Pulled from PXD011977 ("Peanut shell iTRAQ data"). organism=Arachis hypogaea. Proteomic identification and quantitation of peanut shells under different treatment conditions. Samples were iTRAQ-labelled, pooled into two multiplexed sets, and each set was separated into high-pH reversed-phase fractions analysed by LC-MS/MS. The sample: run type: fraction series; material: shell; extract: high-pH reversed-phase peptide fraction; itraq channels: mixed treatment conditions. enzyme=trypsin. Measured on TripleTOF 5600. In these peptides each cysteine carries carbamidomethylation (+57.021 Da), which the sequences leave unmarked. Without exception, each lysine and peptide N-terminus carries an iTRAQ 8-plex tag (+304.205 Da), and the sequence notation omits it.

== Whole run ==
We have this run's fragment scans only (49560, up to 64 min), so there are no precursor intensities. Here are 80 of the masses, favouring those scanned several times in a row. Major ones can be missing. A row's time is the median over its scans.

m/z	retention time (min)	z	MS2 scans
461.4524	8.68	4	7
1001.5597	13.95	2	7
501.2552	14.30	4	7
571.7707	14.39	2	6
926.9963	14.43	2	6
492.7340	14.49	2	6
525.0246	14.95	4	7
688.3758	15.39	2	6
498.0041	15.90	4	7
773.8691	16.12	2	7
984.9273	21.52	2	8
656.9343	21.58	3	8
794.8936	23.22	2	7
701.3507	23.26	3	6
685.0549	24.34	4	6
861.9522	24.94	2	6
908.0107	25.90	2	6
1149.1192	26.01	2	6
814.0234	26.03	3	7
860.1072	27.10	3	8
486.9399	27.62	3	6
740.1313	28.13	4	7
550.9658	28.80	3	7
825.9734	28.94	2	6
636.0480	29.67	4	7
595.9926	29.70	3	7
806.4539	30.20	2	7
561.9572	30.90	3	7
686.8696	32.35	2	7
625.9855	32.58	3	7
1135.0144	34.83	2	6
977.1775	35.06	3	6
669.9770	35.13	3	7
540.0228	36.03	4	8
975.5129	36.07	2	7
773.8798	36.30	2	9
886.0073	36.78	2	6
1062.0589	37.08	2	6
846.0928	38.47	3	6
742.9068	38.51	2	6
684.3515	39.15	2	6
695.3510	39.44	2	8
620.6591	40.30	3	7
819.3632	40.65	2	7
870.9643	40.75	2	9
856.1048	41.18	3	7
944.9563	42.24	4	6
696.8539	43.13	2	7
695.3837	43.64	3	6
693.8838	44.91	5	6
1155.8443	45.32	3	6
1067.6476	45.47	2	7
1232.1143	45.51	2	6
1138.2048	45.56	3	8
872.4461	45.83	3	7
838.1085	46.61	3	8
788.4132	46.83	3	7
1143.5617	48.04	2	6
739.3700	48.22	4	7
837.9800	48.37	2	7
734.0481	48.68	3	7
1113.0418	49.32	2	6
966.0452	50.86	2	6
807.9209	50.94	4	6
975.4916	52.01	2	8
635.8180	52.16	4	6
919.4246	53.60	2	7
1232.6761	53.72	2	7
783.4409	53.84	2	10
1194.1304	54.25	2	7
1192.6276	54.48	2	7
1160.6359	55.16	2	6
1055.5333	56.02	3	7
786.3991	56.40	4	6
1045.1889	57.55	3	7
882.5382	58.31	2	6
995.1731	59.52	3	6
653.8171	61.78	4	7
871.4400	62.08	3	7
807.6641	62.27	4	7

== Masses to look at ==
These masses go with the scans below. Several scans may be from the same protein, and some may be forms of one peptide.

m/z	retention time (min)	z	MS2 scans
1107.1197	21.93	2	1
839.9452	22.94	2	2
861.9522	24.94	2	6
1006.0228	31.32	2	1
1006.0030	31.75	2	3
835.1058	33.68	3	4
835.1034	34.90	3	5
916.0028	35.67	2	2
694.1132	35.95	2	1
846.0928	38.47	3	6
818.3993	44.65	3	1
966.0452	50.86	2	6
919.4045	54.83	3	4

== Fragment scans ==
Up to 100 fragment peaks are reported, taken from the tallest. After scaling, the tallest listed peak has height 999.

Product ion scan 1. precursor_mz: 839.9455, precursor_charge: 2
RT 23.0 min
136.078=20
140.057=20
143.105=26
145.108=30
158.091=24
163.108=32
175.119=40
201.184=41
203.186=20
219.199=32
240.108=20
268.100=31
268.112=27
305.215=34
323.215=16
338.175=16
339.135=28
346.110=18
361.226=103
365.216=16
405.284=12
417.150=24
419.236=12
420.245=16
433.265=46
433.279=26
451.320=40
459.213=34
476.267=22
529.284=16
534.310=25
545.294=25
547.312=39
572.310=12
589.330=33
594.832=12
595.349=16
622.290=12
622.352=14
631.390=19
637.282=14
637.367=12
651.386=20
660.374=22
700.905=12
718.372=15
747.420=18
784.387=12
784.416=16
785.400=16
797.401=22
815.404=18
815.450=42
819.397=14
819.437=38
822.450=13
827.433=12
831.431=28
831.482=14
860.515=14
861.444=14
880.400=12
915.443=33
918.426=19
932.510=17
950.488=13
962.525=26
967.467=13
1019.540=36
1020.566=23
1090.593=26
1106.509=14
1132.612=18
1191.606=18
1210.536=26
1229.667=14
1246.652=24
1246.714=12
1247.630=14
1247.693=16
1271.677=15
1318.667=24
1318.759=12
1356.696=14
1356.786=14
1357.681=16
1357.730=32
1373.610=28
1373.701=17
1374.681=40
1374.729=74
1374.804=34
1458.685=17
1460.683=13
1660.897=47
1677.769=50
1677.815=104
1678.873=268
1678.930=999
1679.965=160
Leading candidate: QNLSLTELDVSR (99%)
Protein: Phospholipase A-2-activating protein (Ahy_B03g068150, A0A445A8S8)
Fragment assignments:
- y1-NH3, 158.091
- y1, 175.119
- whole tag, 305.215
- y3, 361.226
- a1, 405.284
- b1, 433.265
- y4-NH3, 459.213
- b2-H2O, 529.284
- b2, 547.312
- y5-NH3, 572.310
- y5, 589.330
- b3, 660.374
- y6, 718.372
- b4, 747.420
- y7, 819.437
- p-NH3++, 831.431
- b5, 860.515
- y8-NH3, 915.443
- y8, 932.510
- y9, 1019.540
- b7, 1090.593
- y10, 1132.612
- y11-NH3, 1229.667
- y11, 1246.652
- b9, 1318.759
- p, 1678.930

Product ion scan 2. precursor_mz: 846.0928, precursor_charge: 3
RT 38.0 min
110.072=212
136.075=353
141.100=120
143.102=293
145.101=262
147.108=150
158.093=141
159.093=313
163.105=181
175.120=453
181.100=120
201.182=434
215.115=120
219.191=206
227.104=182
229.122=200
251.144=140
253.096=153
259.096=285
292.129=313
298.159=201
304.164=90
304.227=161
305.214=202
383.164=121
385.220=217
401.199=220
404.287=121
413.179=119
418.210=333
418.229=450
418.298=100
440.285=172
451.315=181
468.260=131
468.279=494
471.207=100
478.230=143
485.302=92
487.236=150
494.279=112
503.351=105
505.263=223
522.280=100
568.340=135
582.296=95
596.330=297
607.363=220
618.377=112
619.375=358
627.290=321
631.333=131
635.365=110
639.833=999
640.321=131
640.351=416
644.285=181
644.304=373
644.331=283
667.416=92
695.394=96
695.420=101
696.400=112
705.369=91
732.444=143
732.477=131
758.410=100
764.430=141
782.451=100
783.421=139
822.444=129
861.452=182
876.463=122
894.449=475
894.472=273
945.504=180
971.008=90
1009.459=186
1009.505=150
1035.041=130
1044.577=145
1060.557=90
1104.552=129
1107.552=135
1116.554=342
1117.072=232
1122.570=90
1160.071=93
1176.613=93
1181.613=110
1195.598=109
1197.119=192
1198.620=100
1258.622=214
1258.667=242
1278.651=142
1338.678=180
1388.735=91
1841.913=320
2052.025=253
Leading candidate: YQVSYVVDLRDHLPEWGR (99%)
Protein: Legume lectin domain-containing protein (Ahy_A09g041438, A0A445BCR7)
Fragment assignments:
- imm. H, 110.072
- imm. Y, 136.075
- y1-NH3, 158.093
- imm. W, 159.093
- y1, 175.120
- y2-NH3, 215.115
- internal PE, 227.104
- internal DL, 229.122
- internal DH, 253.096
- whole tag, 305.214
- internal DLR, 385.220
- y3-NH3, 401.199
- internal PEW, 413.179
- y3, 418.210
- a1, 440.285
- b1, 468.279
- internal QVSY, 478.230
- y8++, 505.263
- internal LRDH, 522.280
- a2, 568.340
- b2, 596.330
- y5-NH3, 627.290
- y10-NH3++, 631.333
- y10++, 639.833
- y5, 644.304
- a3, 667.416
- b3, 695.394
- b10++, 764.430
- b4, 782.451
- y7-H2O, 876.463
- y7, 894.449
- b5, 945.504
- y16++, 971.008
- y8, 1009.505
- y17++, 1035.041
- b6, 1044.577
- b17++, 1181.613
- b8, 1258.667
- y10, 1278.651
- y15, 1841.913
- y17-NH3, 2052.025

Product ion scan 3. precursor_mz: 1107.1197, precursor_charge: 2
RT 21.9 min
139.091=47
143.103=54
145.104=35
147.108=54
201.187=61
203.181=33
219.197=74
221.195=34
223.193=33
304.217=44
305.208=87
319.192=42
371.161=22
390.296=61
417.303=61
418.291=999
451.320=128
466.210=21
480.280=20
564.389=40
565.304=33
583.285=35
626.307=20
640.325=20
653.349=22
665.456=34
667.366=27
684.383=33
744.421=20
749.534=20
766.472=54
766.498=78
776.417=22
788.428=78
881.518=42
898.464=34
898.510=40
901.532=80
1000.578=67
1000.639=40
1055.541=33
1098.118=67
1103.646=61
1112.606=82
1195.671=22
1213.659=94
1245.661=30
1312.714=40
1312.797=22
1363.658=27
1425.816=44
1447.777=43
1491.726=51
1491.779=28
Leading candidate: LPSGELVTGSSDTTLK (99%)
Protein: Phospholipase A-2-activating protein (Ahy_B03g068150, A0A445A8S8)
Fragment assignments:
- whole tag, 305.208
- a1, 390.296
- b1, 418.291
- y1, 451.320
- y2, 564.389
- y3, 665.456
- y4, 766.498
- b5, 788.428
- y5, 881.518
- y15++, 898.464
- b6, 901.532
- b7, 1000.578
- y7, 1055.541
- p-H2O++, 1098.118
- y8, 1112.606
- y9-H2O, 1195.671
- y9, 1213.659
- b10, 1245.661
- y10, 1312.714
- y11, 1425.816
- b12, 1447.777

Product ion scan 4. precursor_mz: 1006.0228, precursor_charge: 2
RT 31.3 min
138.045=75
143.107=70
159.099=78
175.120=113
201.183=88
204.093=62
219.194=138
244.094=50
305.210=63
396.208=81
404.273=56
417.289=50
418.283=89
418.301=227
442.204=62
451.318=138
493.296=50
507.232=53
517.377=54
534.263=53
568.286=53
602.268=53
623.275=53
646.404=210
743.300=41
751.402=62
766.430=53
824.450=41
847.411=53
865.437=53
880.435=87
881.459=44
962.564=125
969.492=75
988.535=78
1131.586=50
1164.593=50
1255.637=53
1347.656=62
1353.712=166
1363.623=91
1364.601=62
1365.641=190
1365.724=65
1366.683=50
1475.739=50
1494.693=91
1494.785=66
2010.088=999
Leading candidate: IVEPTTADESALSAFR (90%)
Protein: Chalcone-flavonone isomerase family protein (Ahy_B08g091933, A0A444Y2X5)
Fragment assignments:
- y1, 175.120
- whole tag, 305.210
- b1, 418.301
- b2, 517.377
- b3, 646.404
- y7, 751.402
- y8, 880.435
- b8, 1131.586
- b10, 1347.656
- y13, 1365.641
- y14, 1494.693

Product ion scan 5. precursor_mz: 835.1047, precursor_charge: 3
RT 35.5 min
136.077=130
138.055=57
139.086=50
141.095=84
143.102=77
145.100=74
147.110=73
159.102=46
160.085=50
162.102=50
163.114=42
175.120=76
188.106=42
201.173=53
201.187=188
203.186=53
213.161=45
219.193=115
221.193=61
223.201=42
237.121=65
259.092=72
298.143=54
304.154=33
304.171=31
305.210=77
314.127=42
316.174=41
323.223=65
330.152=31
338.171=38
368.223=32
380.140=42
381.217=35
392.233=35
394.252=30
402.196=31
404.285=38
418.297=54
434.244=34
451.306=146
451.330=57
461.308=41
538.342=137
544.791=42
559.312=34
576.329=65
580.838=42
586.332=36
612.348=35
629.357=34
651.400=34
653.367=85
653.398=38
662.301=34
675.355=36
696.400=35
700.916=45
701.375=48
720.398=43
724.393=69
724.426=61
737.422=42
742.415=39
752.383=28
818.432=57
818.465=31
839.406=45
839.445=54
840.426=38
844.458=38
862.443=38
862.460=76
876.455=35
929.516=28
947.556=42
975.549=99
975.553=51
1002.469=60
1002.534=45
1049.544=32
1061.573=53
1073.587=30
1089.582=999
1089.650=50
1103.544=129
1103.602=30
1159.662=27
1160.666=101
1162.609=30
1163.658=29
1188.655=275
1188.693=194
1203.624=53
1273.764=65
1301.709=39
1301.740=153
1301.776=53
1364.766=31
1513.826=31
Leading candidate: RDGQTLNVLVTYDAN(+0.98)SK (99%)
Protein: Legume lectin domain-containing protein (Ahy_A09g041438, A0A445BCR7)
Fragment assignments:
- imm. Y, 136.077
- whole tag, 305.210
- internal TYD, 380.140
- b4++, 381.217
- y1, 451.330
- b1, 461.308
- y2, 538.342
- b2-NH3, 559.312
- b2, 576.329
- b8-NH3++, 586.332
- b9++, 651.400
- y3, 653.367
- b10++, 700.916
- y4, 724.426
- b11-H2O++, 742.415
- y5, 839.445
- b5-H2O, 844.458
- b5, 862.460
- a6, 947.556
- b6, 975.553
- y6, 1002.534
- b7, 1089.582
- y7, 1103.544
- a8, 1160.666
- b8, 1188.655
- b9, 1301.740

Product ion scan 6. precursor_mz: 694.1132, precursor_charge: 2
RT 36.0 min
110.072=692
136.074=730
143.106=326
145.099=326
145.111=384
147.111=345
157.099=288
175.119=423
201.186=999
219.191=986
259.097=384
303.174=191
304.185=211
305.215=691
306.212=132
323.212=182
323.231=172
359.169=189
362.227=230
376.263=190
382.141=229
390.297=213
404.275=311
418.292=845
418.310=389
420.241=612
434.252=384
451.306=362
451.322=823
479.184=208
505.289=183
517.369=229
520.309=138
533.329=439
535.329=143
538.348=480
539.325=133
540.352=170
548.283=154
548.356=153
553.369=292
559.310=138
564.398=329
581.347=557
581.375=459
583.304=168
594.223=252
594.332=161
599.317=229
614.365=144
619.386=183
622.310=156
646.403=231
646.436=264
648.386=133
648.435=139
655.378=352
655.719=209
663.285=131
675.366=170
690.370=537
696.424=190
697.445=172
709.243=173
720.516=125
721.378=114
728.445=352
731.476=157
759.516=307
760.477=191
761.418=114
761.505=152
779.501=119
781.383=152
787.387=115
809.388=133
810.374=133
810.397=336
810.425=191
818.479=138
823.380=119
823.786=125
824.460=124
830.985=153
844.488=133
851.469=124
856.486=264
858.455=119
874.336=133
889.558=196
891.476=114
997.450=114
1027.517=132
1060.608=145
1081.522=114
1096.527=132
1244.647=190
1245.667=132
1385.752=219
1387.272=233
Leading candidate: unassigned

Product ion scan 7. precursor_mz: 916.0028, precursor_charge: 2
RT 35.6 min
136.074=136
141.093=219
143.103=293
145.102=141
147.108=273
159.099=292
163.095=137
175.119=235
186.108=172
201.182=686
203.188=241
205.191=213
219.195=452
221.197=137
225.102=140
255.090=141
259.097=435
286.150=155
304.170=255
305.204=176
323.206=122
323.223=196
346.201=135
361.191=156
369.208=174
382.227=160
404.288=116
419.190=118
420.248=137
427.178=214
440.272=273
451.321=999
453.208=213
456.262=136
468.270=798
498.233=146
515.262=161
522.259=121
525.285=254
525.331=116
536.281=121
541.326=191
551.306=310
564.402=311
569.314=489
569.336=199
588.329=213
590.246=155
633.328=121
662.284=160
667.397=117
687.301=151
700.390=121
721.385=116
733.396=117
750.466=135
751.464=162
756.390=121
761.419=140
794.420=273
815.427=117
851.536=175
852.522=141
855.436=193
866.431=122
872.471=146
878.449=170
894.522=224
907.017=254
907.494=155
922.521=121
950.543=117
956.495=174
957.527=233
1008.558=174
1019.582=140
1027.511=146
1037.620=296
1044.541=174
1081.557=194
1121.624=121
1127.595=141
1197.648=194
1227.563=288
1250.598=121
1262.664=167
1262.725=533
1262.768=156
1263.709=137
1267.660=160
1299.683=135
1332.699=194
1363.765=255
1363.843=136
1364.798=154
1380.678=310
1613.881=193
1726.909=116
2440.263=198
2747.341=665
Leading candidate: YTPQWTWLK (99%)
Protein: Purple acid phosphatase (Ahy_A01g001269, A0A445EMV2)
Fragment assignments:
- imm. Y, 136.074
- a1, 440.272
- y1, 451.321
- b1, 468.270
- a2, 541.326
- b2-H2O, 551.306
- y2, 564.402
- b2, 569.314
- y3, 750.466
- b4, 794.420
- y4, 851.536
- p-H2O++, 907.017
- p-NH3++, 907.494
- y5-H2O, 1019.582
- y5, 1037.620
- b6, 1081.557
- b7-NH3, 1250.598
- y7, 1262.725
- y7 13C, 1263.709
- b7, 1267.660
- y8, 1363.765
- b8, 1380.678

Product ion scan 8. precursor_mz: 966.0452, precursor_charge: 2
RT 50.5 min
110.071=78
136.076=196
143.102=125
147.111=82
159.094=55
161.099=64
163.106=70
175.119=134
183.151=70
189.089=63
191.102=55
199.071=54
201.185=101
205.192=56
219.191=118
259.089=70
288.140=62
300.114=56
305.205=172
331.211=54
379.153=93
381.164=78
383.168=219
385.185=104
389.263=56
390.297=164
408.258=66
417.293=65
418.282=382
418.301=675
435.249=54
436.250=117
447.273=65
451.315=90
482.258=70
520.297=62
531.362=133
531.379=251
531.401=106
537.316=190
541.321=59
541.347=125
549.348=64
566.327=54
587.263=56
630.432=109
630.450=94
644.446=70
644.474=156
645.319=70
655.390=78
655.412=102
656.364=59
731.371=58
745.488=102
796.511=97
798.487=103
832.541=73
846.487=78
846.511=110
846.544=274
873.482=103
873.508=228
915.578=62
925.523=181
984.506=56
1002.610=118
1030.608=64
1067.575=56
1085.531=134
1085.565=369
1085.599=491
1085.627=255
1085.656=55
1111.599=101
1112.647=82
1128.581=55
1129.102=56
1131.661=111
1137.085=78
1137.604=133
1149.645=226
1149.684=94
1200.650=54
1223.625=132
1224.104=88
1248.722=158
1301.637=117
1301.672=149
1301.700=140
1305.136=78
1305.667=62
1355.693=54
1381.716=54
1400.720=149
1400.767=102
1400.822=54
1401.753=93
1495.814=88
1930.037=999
Leading candidate: IIVTDPDSVLNALTR (99%)
Protein: S1 motif domain-containing protein (Ahy_A10g049933, A0A445B891)
Fragment assignments:
- y1, 175.119
- internal PDS, 300.114
- y3, 389.263
- a1, 390.297
- b1, 418.301
- b2, 531.379
- b3, 630.450
- b5, 846.511
- y8, 873.508
- y10-H2O, 1067.575
- y10, 1085.599
- y11, 1200.650
- y12, 1301.672
- y13, 1400.720
- y14-H2O, 1495.814
Probable second peptide in the scan: ILLTSTSEVYGDPLVHPQPETYWGNVNPIGVR/4 at m/z 964.75, with y3 331.211, y5 541.347, b3 644.474, y6 655.390, b5 832.541, y9 925.523, y10 1111.599, b8 1149.684, b9 1248.722

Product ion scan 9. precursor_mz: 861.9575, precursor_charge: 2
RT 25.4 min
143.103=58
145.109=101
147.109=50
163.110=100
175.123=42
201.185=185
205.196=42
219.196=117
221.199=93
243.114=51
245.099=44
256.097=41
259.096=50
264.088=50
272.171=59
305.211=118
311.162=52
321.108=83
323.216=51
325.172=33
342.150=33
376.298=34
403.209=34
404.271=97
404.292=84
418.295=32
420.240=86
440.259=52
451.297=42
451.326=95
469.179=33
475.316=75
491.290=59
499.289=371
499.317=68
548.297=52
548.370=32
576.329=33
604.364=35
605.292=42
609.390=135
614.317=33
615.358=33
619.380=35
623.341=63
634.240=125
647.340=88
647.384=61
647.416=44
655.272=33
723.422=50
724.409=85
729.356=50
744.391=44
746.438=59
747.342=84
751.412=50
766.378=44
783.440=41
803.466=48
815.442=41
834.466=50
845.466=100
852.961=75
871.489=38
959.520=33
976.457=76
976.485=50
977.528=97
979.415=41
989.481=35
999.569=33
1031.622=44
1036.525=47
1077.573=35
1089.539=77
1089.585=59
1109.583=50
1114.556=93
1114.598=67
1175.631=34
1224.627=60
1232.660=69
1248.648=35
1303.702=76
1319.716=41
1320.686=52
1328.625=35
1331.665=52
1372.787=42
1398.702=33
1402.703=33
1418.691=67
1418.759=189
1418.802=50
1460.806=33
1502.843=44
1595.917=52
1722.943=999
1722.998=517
Leading candidate: DAGVVLSYDPNLR (99%)
Protein: fructokinase (Ahy_A07g032155, A0A445C634)
Fragment assignments:
- y1, 175.123
- whole tag, 305.211
- b1, 420.240
- b2, 491.290
- y4, 499.289
- b3, 548.297
- y5, 614.317
- a4, 619.380
- b4, 647.384
- b5, 746.438
- p-H2O++, 852.961
- y8-H2O, 959.520
- y8, 977.528
- b8, 1109.583
- y10, 1175.631
- b9, 1224.627
- y11, 1232.660
- y12, 1303.702
- b11-NH3, 1418.691
- p, 1722.943

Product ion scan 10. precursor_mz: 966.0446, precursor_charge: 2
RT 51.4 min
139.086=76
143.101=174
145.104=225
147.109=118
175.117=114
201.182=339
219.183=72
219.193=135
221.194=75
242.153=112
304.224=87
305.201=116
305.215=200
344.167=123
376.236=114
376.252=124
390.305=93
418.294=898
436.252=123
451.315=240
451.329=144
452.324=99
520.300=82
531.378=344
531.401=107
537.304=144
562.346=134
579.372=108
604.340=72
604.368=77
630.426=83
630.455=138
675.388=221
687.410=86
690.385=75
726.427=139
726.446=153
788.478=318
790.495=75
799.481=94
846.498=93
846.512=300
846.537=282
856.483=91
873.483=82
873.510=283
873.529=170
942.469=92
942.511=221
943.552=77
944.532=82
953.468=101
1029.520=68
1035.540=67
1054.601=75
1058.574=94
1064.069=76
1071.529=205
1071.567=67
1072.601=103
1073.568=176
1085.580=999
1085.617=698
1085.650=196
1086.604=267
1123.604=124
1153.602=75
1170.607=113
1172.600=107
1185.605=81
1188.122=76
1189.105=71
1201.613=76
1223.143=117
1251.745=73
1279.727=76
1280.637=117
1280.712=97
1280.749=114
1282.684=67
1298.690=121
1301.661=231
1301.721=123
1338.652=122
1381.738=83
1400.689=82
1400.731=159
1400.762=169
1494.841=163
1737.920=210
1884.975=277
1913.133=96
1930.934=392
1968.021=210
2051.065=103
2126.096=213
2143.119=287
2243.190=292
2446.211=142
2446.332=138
Same precursor as scan 8. The peaks in common include that scan's b1, b2, b5, y1, y8, y10, y12 and y13.
Leading candidate: IIVTDPDSVLNALTR (99%)
Protein: S1 motif domain-containing protein (Ahy_A10g049933, A0A445B891)
Fragment assignments:
- y1, 175.117
- whole tag, 305.215
- a1, 390.305
- b1, 418.294
- b2, 531.378
- y6, 687.410
- b5, 846.512
- y8-NH3, 856.483
- y8, 873.510
- y10, 1085.580
- y12, 1301.661
- y13, 1400.731

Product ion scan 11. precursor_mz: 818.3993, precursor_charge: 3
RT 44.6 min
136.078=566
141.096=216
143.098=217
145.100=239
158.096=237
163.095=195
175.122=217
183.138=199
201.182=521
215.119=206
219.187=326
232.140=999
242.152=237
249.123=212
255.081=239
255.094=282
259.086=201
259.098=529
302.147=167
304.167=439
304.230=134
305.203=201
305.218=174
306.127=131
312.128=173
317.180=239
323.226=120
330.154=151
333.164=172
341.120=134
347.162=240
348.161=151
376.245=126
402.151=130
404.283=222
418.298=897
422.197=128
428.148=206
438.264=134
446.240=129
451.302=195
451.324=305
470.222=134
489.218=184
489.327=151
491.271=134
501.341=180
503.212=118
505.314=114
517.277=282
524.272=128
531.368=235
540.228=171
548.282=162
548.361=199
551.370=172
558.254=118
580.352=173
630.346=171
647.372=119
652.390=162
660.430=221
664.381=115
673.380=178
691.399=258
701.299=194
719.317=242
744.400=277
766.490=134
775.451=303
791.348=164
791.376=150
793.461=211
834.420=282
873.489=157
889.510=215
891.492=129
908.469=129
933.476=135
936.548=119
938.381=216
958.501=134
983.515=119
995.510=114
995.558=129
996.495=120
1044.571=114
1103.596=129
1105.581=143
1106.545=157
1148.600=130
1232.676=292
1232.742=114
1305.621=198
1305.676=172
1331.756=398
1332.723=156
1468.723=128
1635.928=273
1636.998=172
Leading candidate: ILEDNSEAEYLQNLGLN(+0.98)GR (99%)
Protein: Jasmonic acid-amido synthetase JAR1 (Ahy_A02g009752, A0A445EHY1)
Fragment assignments:
- imm. Y, 136.078
- y1-NH3, 158.096
- y1, 175.122
- y2-NH3, 215.119
- y2, 232.140
- whole tag, 305.218
- y3-NH3, 330.154
- y3, 347.162
- b1, 418.298
- y5, 517.277
- b2, 531.368
- y6, 630.346
- b3, 660.430
- y7, 744.400
- b4, 775.451
- b5, 889.510
- b6-H2O, 958.501
- b7, 1105.581
- y10, 1148.600
- b9, 1305.621
- b10, 1468.723

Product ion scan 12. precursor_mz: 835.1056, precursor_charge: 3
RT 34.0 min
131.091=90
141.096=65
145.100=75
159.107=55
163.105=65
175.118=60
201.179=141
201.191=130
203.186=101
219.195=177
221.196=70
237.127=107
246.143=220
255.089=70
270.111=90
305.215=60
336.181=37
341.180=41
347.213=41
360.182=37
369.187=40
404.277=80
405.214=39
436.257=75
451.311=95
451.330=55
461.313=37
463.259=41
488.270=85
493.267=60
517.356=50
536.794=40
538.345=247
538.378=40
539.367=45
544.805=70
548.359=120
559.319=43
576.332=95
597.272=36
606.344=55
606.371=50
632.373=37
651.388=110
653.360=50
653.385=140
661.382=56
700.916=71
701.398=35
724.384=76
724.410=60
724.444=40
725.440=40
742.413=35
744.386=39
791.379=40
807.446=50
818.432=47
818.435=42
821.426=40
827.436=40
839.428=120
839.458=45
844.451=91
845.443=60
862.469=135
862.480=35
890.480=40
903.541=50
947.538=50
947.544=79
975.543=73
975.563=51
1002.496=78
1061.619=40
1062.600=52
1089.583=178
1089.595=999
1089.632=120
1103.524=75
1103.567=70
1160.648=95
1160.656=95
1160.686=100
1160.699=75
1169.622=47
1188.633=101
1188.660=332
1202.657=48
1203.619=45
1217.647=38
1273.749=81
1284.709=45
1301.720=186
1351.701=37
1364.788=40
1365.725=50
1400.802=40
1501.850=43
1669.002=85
Same precursor as scan 5, but 2 min earlier. Recurring here: that scan's b8, b9, b9++, b10++, y2, y4, y5 and y7.
Leading candidate: RDGQTLNVLVTYDAN(+0.98)SK (99%)
Protein: Legume lectin domain-containing protein (Ahy_A09g041438, A0A445BCR7)
Fragment assignments:
- whole tag, 305.215
- y1, 451.311
- b1, 461.313
- b6++, 488.270
- b7-NH3++, 536.794
- y2, 538.345
- a2, 548.359
- b2-NH3, 559.319
- b2, 576.332
- b9++, 651.388
- y3, 653.385
- b10++, 700.916
- y4, 724.410
- b11-H2O++, 742.413
- b4-NH3, 744.386
- y12++, 821.426
- y5, 839.428
- b5-H2O, 844.451
- b5-NH3, 845.443
- b5, 862.469
- b13++, 890.480
- a6, 947.544
- b6, 975.543
- y6, 1002.496
- b7, 1089.595
- y7, 1103.567
- a8, 1160.656
- b8, 1188.660
- y8, 1202.657
- a9, 1273.749
- b9-NH3, 1284.709
- b9, 1301.720
- b10, 1400.802
- b11, 1501.850

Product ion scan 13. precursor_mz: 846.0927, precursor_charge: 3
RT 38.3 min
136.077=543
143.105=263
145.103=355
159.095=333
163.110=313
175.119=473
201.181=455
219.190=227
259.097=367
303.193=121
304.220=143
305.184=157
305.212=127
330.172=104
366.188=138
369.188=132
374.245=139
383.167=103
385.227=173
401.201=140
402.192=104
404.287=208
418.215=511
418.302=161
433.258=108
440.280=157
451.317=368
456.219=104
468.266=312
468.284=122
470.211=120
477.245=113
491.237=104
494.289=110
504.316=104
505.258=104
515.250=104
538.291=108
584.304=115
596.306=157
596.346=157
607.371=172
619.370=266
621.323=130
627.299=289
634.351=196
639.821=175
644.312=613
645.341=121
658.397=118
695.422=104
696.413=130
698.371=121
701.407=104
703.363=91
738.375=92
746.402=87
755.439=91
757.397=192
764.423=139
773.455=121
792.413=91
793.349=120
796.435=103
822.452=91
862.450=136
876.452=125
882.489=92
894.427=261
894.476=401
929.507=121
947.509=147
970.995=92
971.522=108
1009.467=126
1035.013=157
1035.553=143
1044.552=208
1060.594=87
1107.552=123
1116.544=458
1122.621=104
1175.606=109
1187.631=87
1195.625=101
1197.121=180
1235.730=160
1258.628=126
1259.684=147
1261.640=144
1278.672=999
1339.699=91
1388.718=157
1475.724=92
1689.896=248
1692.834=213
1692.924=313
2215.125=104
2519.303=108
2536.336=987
Same precursor as scan 2 and at about the same time. The peaks in common include scan 2's b10++, y1, y3, y5, y8++, y10, y10++ and y16++.
Leading candidate: YQVSYVVDLRDHLPEWGR (99%)
Protein: Legume lectin domain-containing protein (Ahy_A09g041438, A0A445BCR7)
Fragment assignments:
- imm. Y, 136.077
- imm. W, 159.095
- y1, 175.119
- whole tag, 305.212
- y3-NH3, 401.201
- y3, 418.215
- a1, 440.280
- b1, 468.284
- internal HLPE, 477.245
- y8++, 505.258
- b2, 596.346
- y5-NH3, 627.299
- y10++, 639.821
- y5, 644.312
- b3, 695.422
- y12-NH3++, 738.375
- b10-H2O++, 755.439
- y6, 757.397
- b10++, 764.423
- y13++, 796.435
- y7-H2O, 876.452
- y7, 894.476
- y16++, 970.995
- y8, 1009.467
- y17++, 1035.013
- b6, 1044.552
- b8, 1258.628
- y10-NH3, 1261.640
- y10, 1278.672
- y12-NH3, 1475.724
- p, 2536.336

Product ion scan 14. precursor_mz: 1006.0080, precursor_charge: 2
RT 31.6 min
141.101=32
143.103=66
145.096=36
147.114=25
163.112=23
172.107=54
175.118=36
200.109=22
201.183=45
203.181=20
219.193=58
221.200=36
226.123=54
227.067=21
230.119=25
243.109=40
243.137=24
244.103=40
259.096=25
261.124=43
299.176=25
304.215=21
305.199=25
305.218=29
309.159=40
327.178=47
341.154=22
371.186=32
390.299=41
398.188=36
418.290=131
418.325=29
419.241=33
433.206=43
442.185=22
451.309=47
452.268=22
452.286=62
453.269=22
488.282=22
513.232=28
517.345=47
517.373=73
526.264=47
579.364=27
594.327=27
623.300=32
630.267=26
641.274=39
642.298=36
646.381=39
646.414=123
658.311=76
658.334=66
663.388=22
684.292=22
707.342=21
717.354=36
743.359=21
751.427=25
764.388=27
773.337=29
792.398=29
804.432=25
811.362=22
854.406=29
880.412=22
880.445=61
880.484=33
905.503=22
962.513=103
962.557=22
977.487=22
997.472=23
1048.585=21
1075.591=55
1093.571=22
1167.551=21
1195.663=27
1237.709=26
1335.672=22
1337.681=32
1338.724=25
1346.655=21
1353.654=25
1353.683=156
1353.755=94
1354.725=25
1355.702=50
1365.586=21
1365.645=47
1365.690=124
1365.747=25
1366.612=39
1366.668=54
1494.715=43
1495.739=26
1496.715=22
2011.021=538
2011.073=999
Same precursor as scan 4 and at about the same time. Shared peaks include scan 4's b1, b2, b3, y1, y8, y13 and y14.
Leading candidate: IVEPTTADESALSAFR (90%)
Protein: Chalcone-flavonone isomerase family protein (Ahy_B08g091933, A0A444Y2X5)
Fragment assignments:
- y1, 175.118
- a1, 390.299
- b1, 418.290
- b2, 517.373
- y6-H2O, 646.381
- b3, 646.414
- y7, 751.427
- y8, 880.445
- y9-H2O, 977.487
- y11, 1167.551
- y13, 1365.645
- y14, 1494.715
- y14 13C, 1495.739
- p, 2011.073

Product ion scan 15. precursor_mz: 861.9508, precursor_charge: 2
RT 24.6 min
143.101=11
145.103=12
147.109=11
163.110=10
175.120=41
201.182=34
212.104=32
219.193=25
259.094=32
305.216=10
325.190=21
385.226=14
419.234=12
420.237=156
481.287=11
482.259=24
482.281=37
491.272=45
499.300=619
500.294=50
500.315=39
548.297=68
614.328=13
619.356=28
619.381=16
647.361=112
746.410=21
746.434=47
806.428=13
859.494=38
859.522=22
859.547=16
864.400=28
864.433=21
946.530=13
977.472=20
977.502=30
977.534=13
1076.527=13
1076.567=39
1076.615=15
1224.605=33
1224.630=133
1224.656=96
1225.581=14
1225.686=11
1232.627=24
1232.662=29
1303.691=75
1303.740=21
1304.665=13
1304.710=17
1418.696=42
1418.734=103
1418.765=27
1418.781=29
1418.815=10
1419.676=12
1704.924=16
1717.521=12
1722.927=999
Same precursor as scan 9. Recurring here: that scan's b3, b5, b9, y1, y4, y5, y11 and y12.
Leading candidate: DAGVVLSYDPNLR (99%)
Protein: fructokinase (Ahy_A07g032155, A0A445C634)
Fragment assignments:
- y1, 175.120
- internal PN, 212.104
- whole tag, 305.216
- internal PNL, 325.190
- y3-NH3, 385.226
- b1, 420.237
- y4-H2O, 481.287
- y4-NH3, 482.281
- b2, 491.272
- y4, 499.300
- b3, 548.297
- y5, 614.328
- b4, 647.361
- b5, 746.434
- b6, 859.522
- y7, 864.433
- b7, 946.530
- y8, 977.502
- y9, 1076.567
- b9, 1224.630
- y11, 1232.662
- y12, 1303.691
- y12 13C, 1304.710
- b11-NH3, 1418.696
- p, 1722.927

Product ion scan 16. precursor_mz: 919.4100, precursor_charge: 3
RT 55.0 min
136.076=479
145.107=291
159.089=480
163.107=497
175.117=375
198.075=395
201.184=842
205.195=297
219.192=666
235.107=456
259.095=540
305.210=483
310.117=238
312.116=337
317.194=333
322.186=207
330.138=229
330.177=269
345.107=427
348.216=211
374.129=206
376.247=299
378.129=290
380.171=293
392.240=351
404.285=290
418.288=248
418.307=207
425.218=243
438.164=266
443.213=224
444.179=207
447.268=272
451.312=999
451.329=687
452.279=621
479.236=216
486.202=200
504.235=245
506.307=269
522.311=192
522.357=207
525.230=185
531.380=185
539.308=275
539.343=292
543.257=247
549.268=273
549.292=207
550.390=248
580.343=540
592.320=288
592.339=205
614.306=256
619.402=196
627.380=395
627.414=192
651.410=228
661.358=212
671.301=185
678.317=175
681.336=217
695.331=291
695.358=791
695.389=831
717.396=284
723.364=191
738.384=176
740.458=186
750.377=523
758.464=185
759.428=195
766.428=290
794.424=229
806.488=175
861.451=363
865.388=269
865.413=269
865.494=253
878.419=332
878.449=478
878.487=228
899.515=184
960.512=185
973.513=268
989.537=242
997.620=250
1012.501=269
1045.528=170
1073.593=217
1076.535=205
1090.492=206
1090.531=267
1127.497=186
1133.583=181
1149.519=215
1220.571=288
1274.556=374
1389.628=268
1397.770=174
Leading candidate: FQDPQNDAFDFDFDEDAIFR (99%)
Protein: a variant or close relative of Uncharacterized protein (Ahy_A07g031789, A0A445C4Y2)
Fragment assignments:
- y1, 175.117
- whole tag, 305.210
- y2, 322.186
- b1, 452.279
- y4, 506.307
- b2, 580.343
- b3-NH3, 678.317
- b3, 695.358
- y6, 750.377
- y7, 865.413
- y8, 1012.501
- y9, 1127.497
- b7, 1149.519
- b8, 1220.571
- y10, 1274.556
- y11, 1389.628

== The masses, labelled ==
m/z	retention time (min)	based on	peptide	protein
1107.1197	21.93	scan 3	LPSGELVTGSSDTTLK	Phospholipase A-2-activating protein (A0A445A8S8)
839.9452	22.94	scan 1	QNLSLTELDVSR	Phospholipase A-2-activating protein (A0A445A8S8)
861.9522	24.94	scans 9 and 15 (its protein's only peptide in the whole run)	DAGVVLSYDPNLR	fructokinase (A0A445C634) (rests on one peptide)
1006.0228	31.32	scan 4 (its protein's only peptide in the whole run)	IVEPTTADESALSAFR	Chalcone-flavonone isomerase family protein (A0A444Y2X5) (rests on one peptide)
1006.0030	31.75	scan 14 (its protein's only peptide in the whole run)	IVEPTTADESALSAFR	Chalcone-flavonone isomerase family protein (A0A444Y2X5) (rests on one peptide)
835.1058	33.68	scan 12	RDGQTLNVLVTYDAN(+0.98)SK	Legume lectin domain-containing protein (A0A445BCR7)
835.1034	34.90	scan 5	RDGQTLNVLVTYDAN(+0.98)SK	Legume lectin domain-containing protein (A0A445BCR7)
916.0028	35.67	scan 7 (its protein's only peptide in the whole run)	YTPQWTWLK	Purple acid phosphatase (A0A445EMV2) (rests on one peptide)
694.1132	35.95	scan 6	no label	-
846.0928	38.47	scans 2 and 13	YQVSYVVDLRDHLPEWGR	Legume lectin domain-containing protein (A0A445BCR7)
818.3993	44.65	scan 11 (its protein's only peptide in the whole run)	ILEDNSEAEYLQNLGLN(+0.98)GR	Jasmonic acid-amido synthetase JAR1 (A0A445EHY1) (rests on one peptide)
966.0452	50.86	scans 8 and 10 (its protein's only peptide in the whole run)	IIVTDPDSVLNALTR	S1 motif domain-containing protein (A0A445B891) (rests on one peptide)
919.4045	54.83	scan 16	FQDPQNDAFDFDFDEDAIFR	a variant or close relative of Uncharacterized protein (A0A445C4Y2)

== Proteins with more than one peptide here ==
- Scans 1 and 3: 2 peptides of Phospholipase A-2-activating protein (Ahy_B03g068150, A0A445A8S8). These scans cover residues 158-173 and 607-618 of its 846 residues.
- Scans 2, 5, 12 and 13: 2 peptides of Legume lectin domain-containing protein (Ahy_A09g041438, A0A445BCR7). These scans cover residues 194-210 and 224-241 of its 281 residues.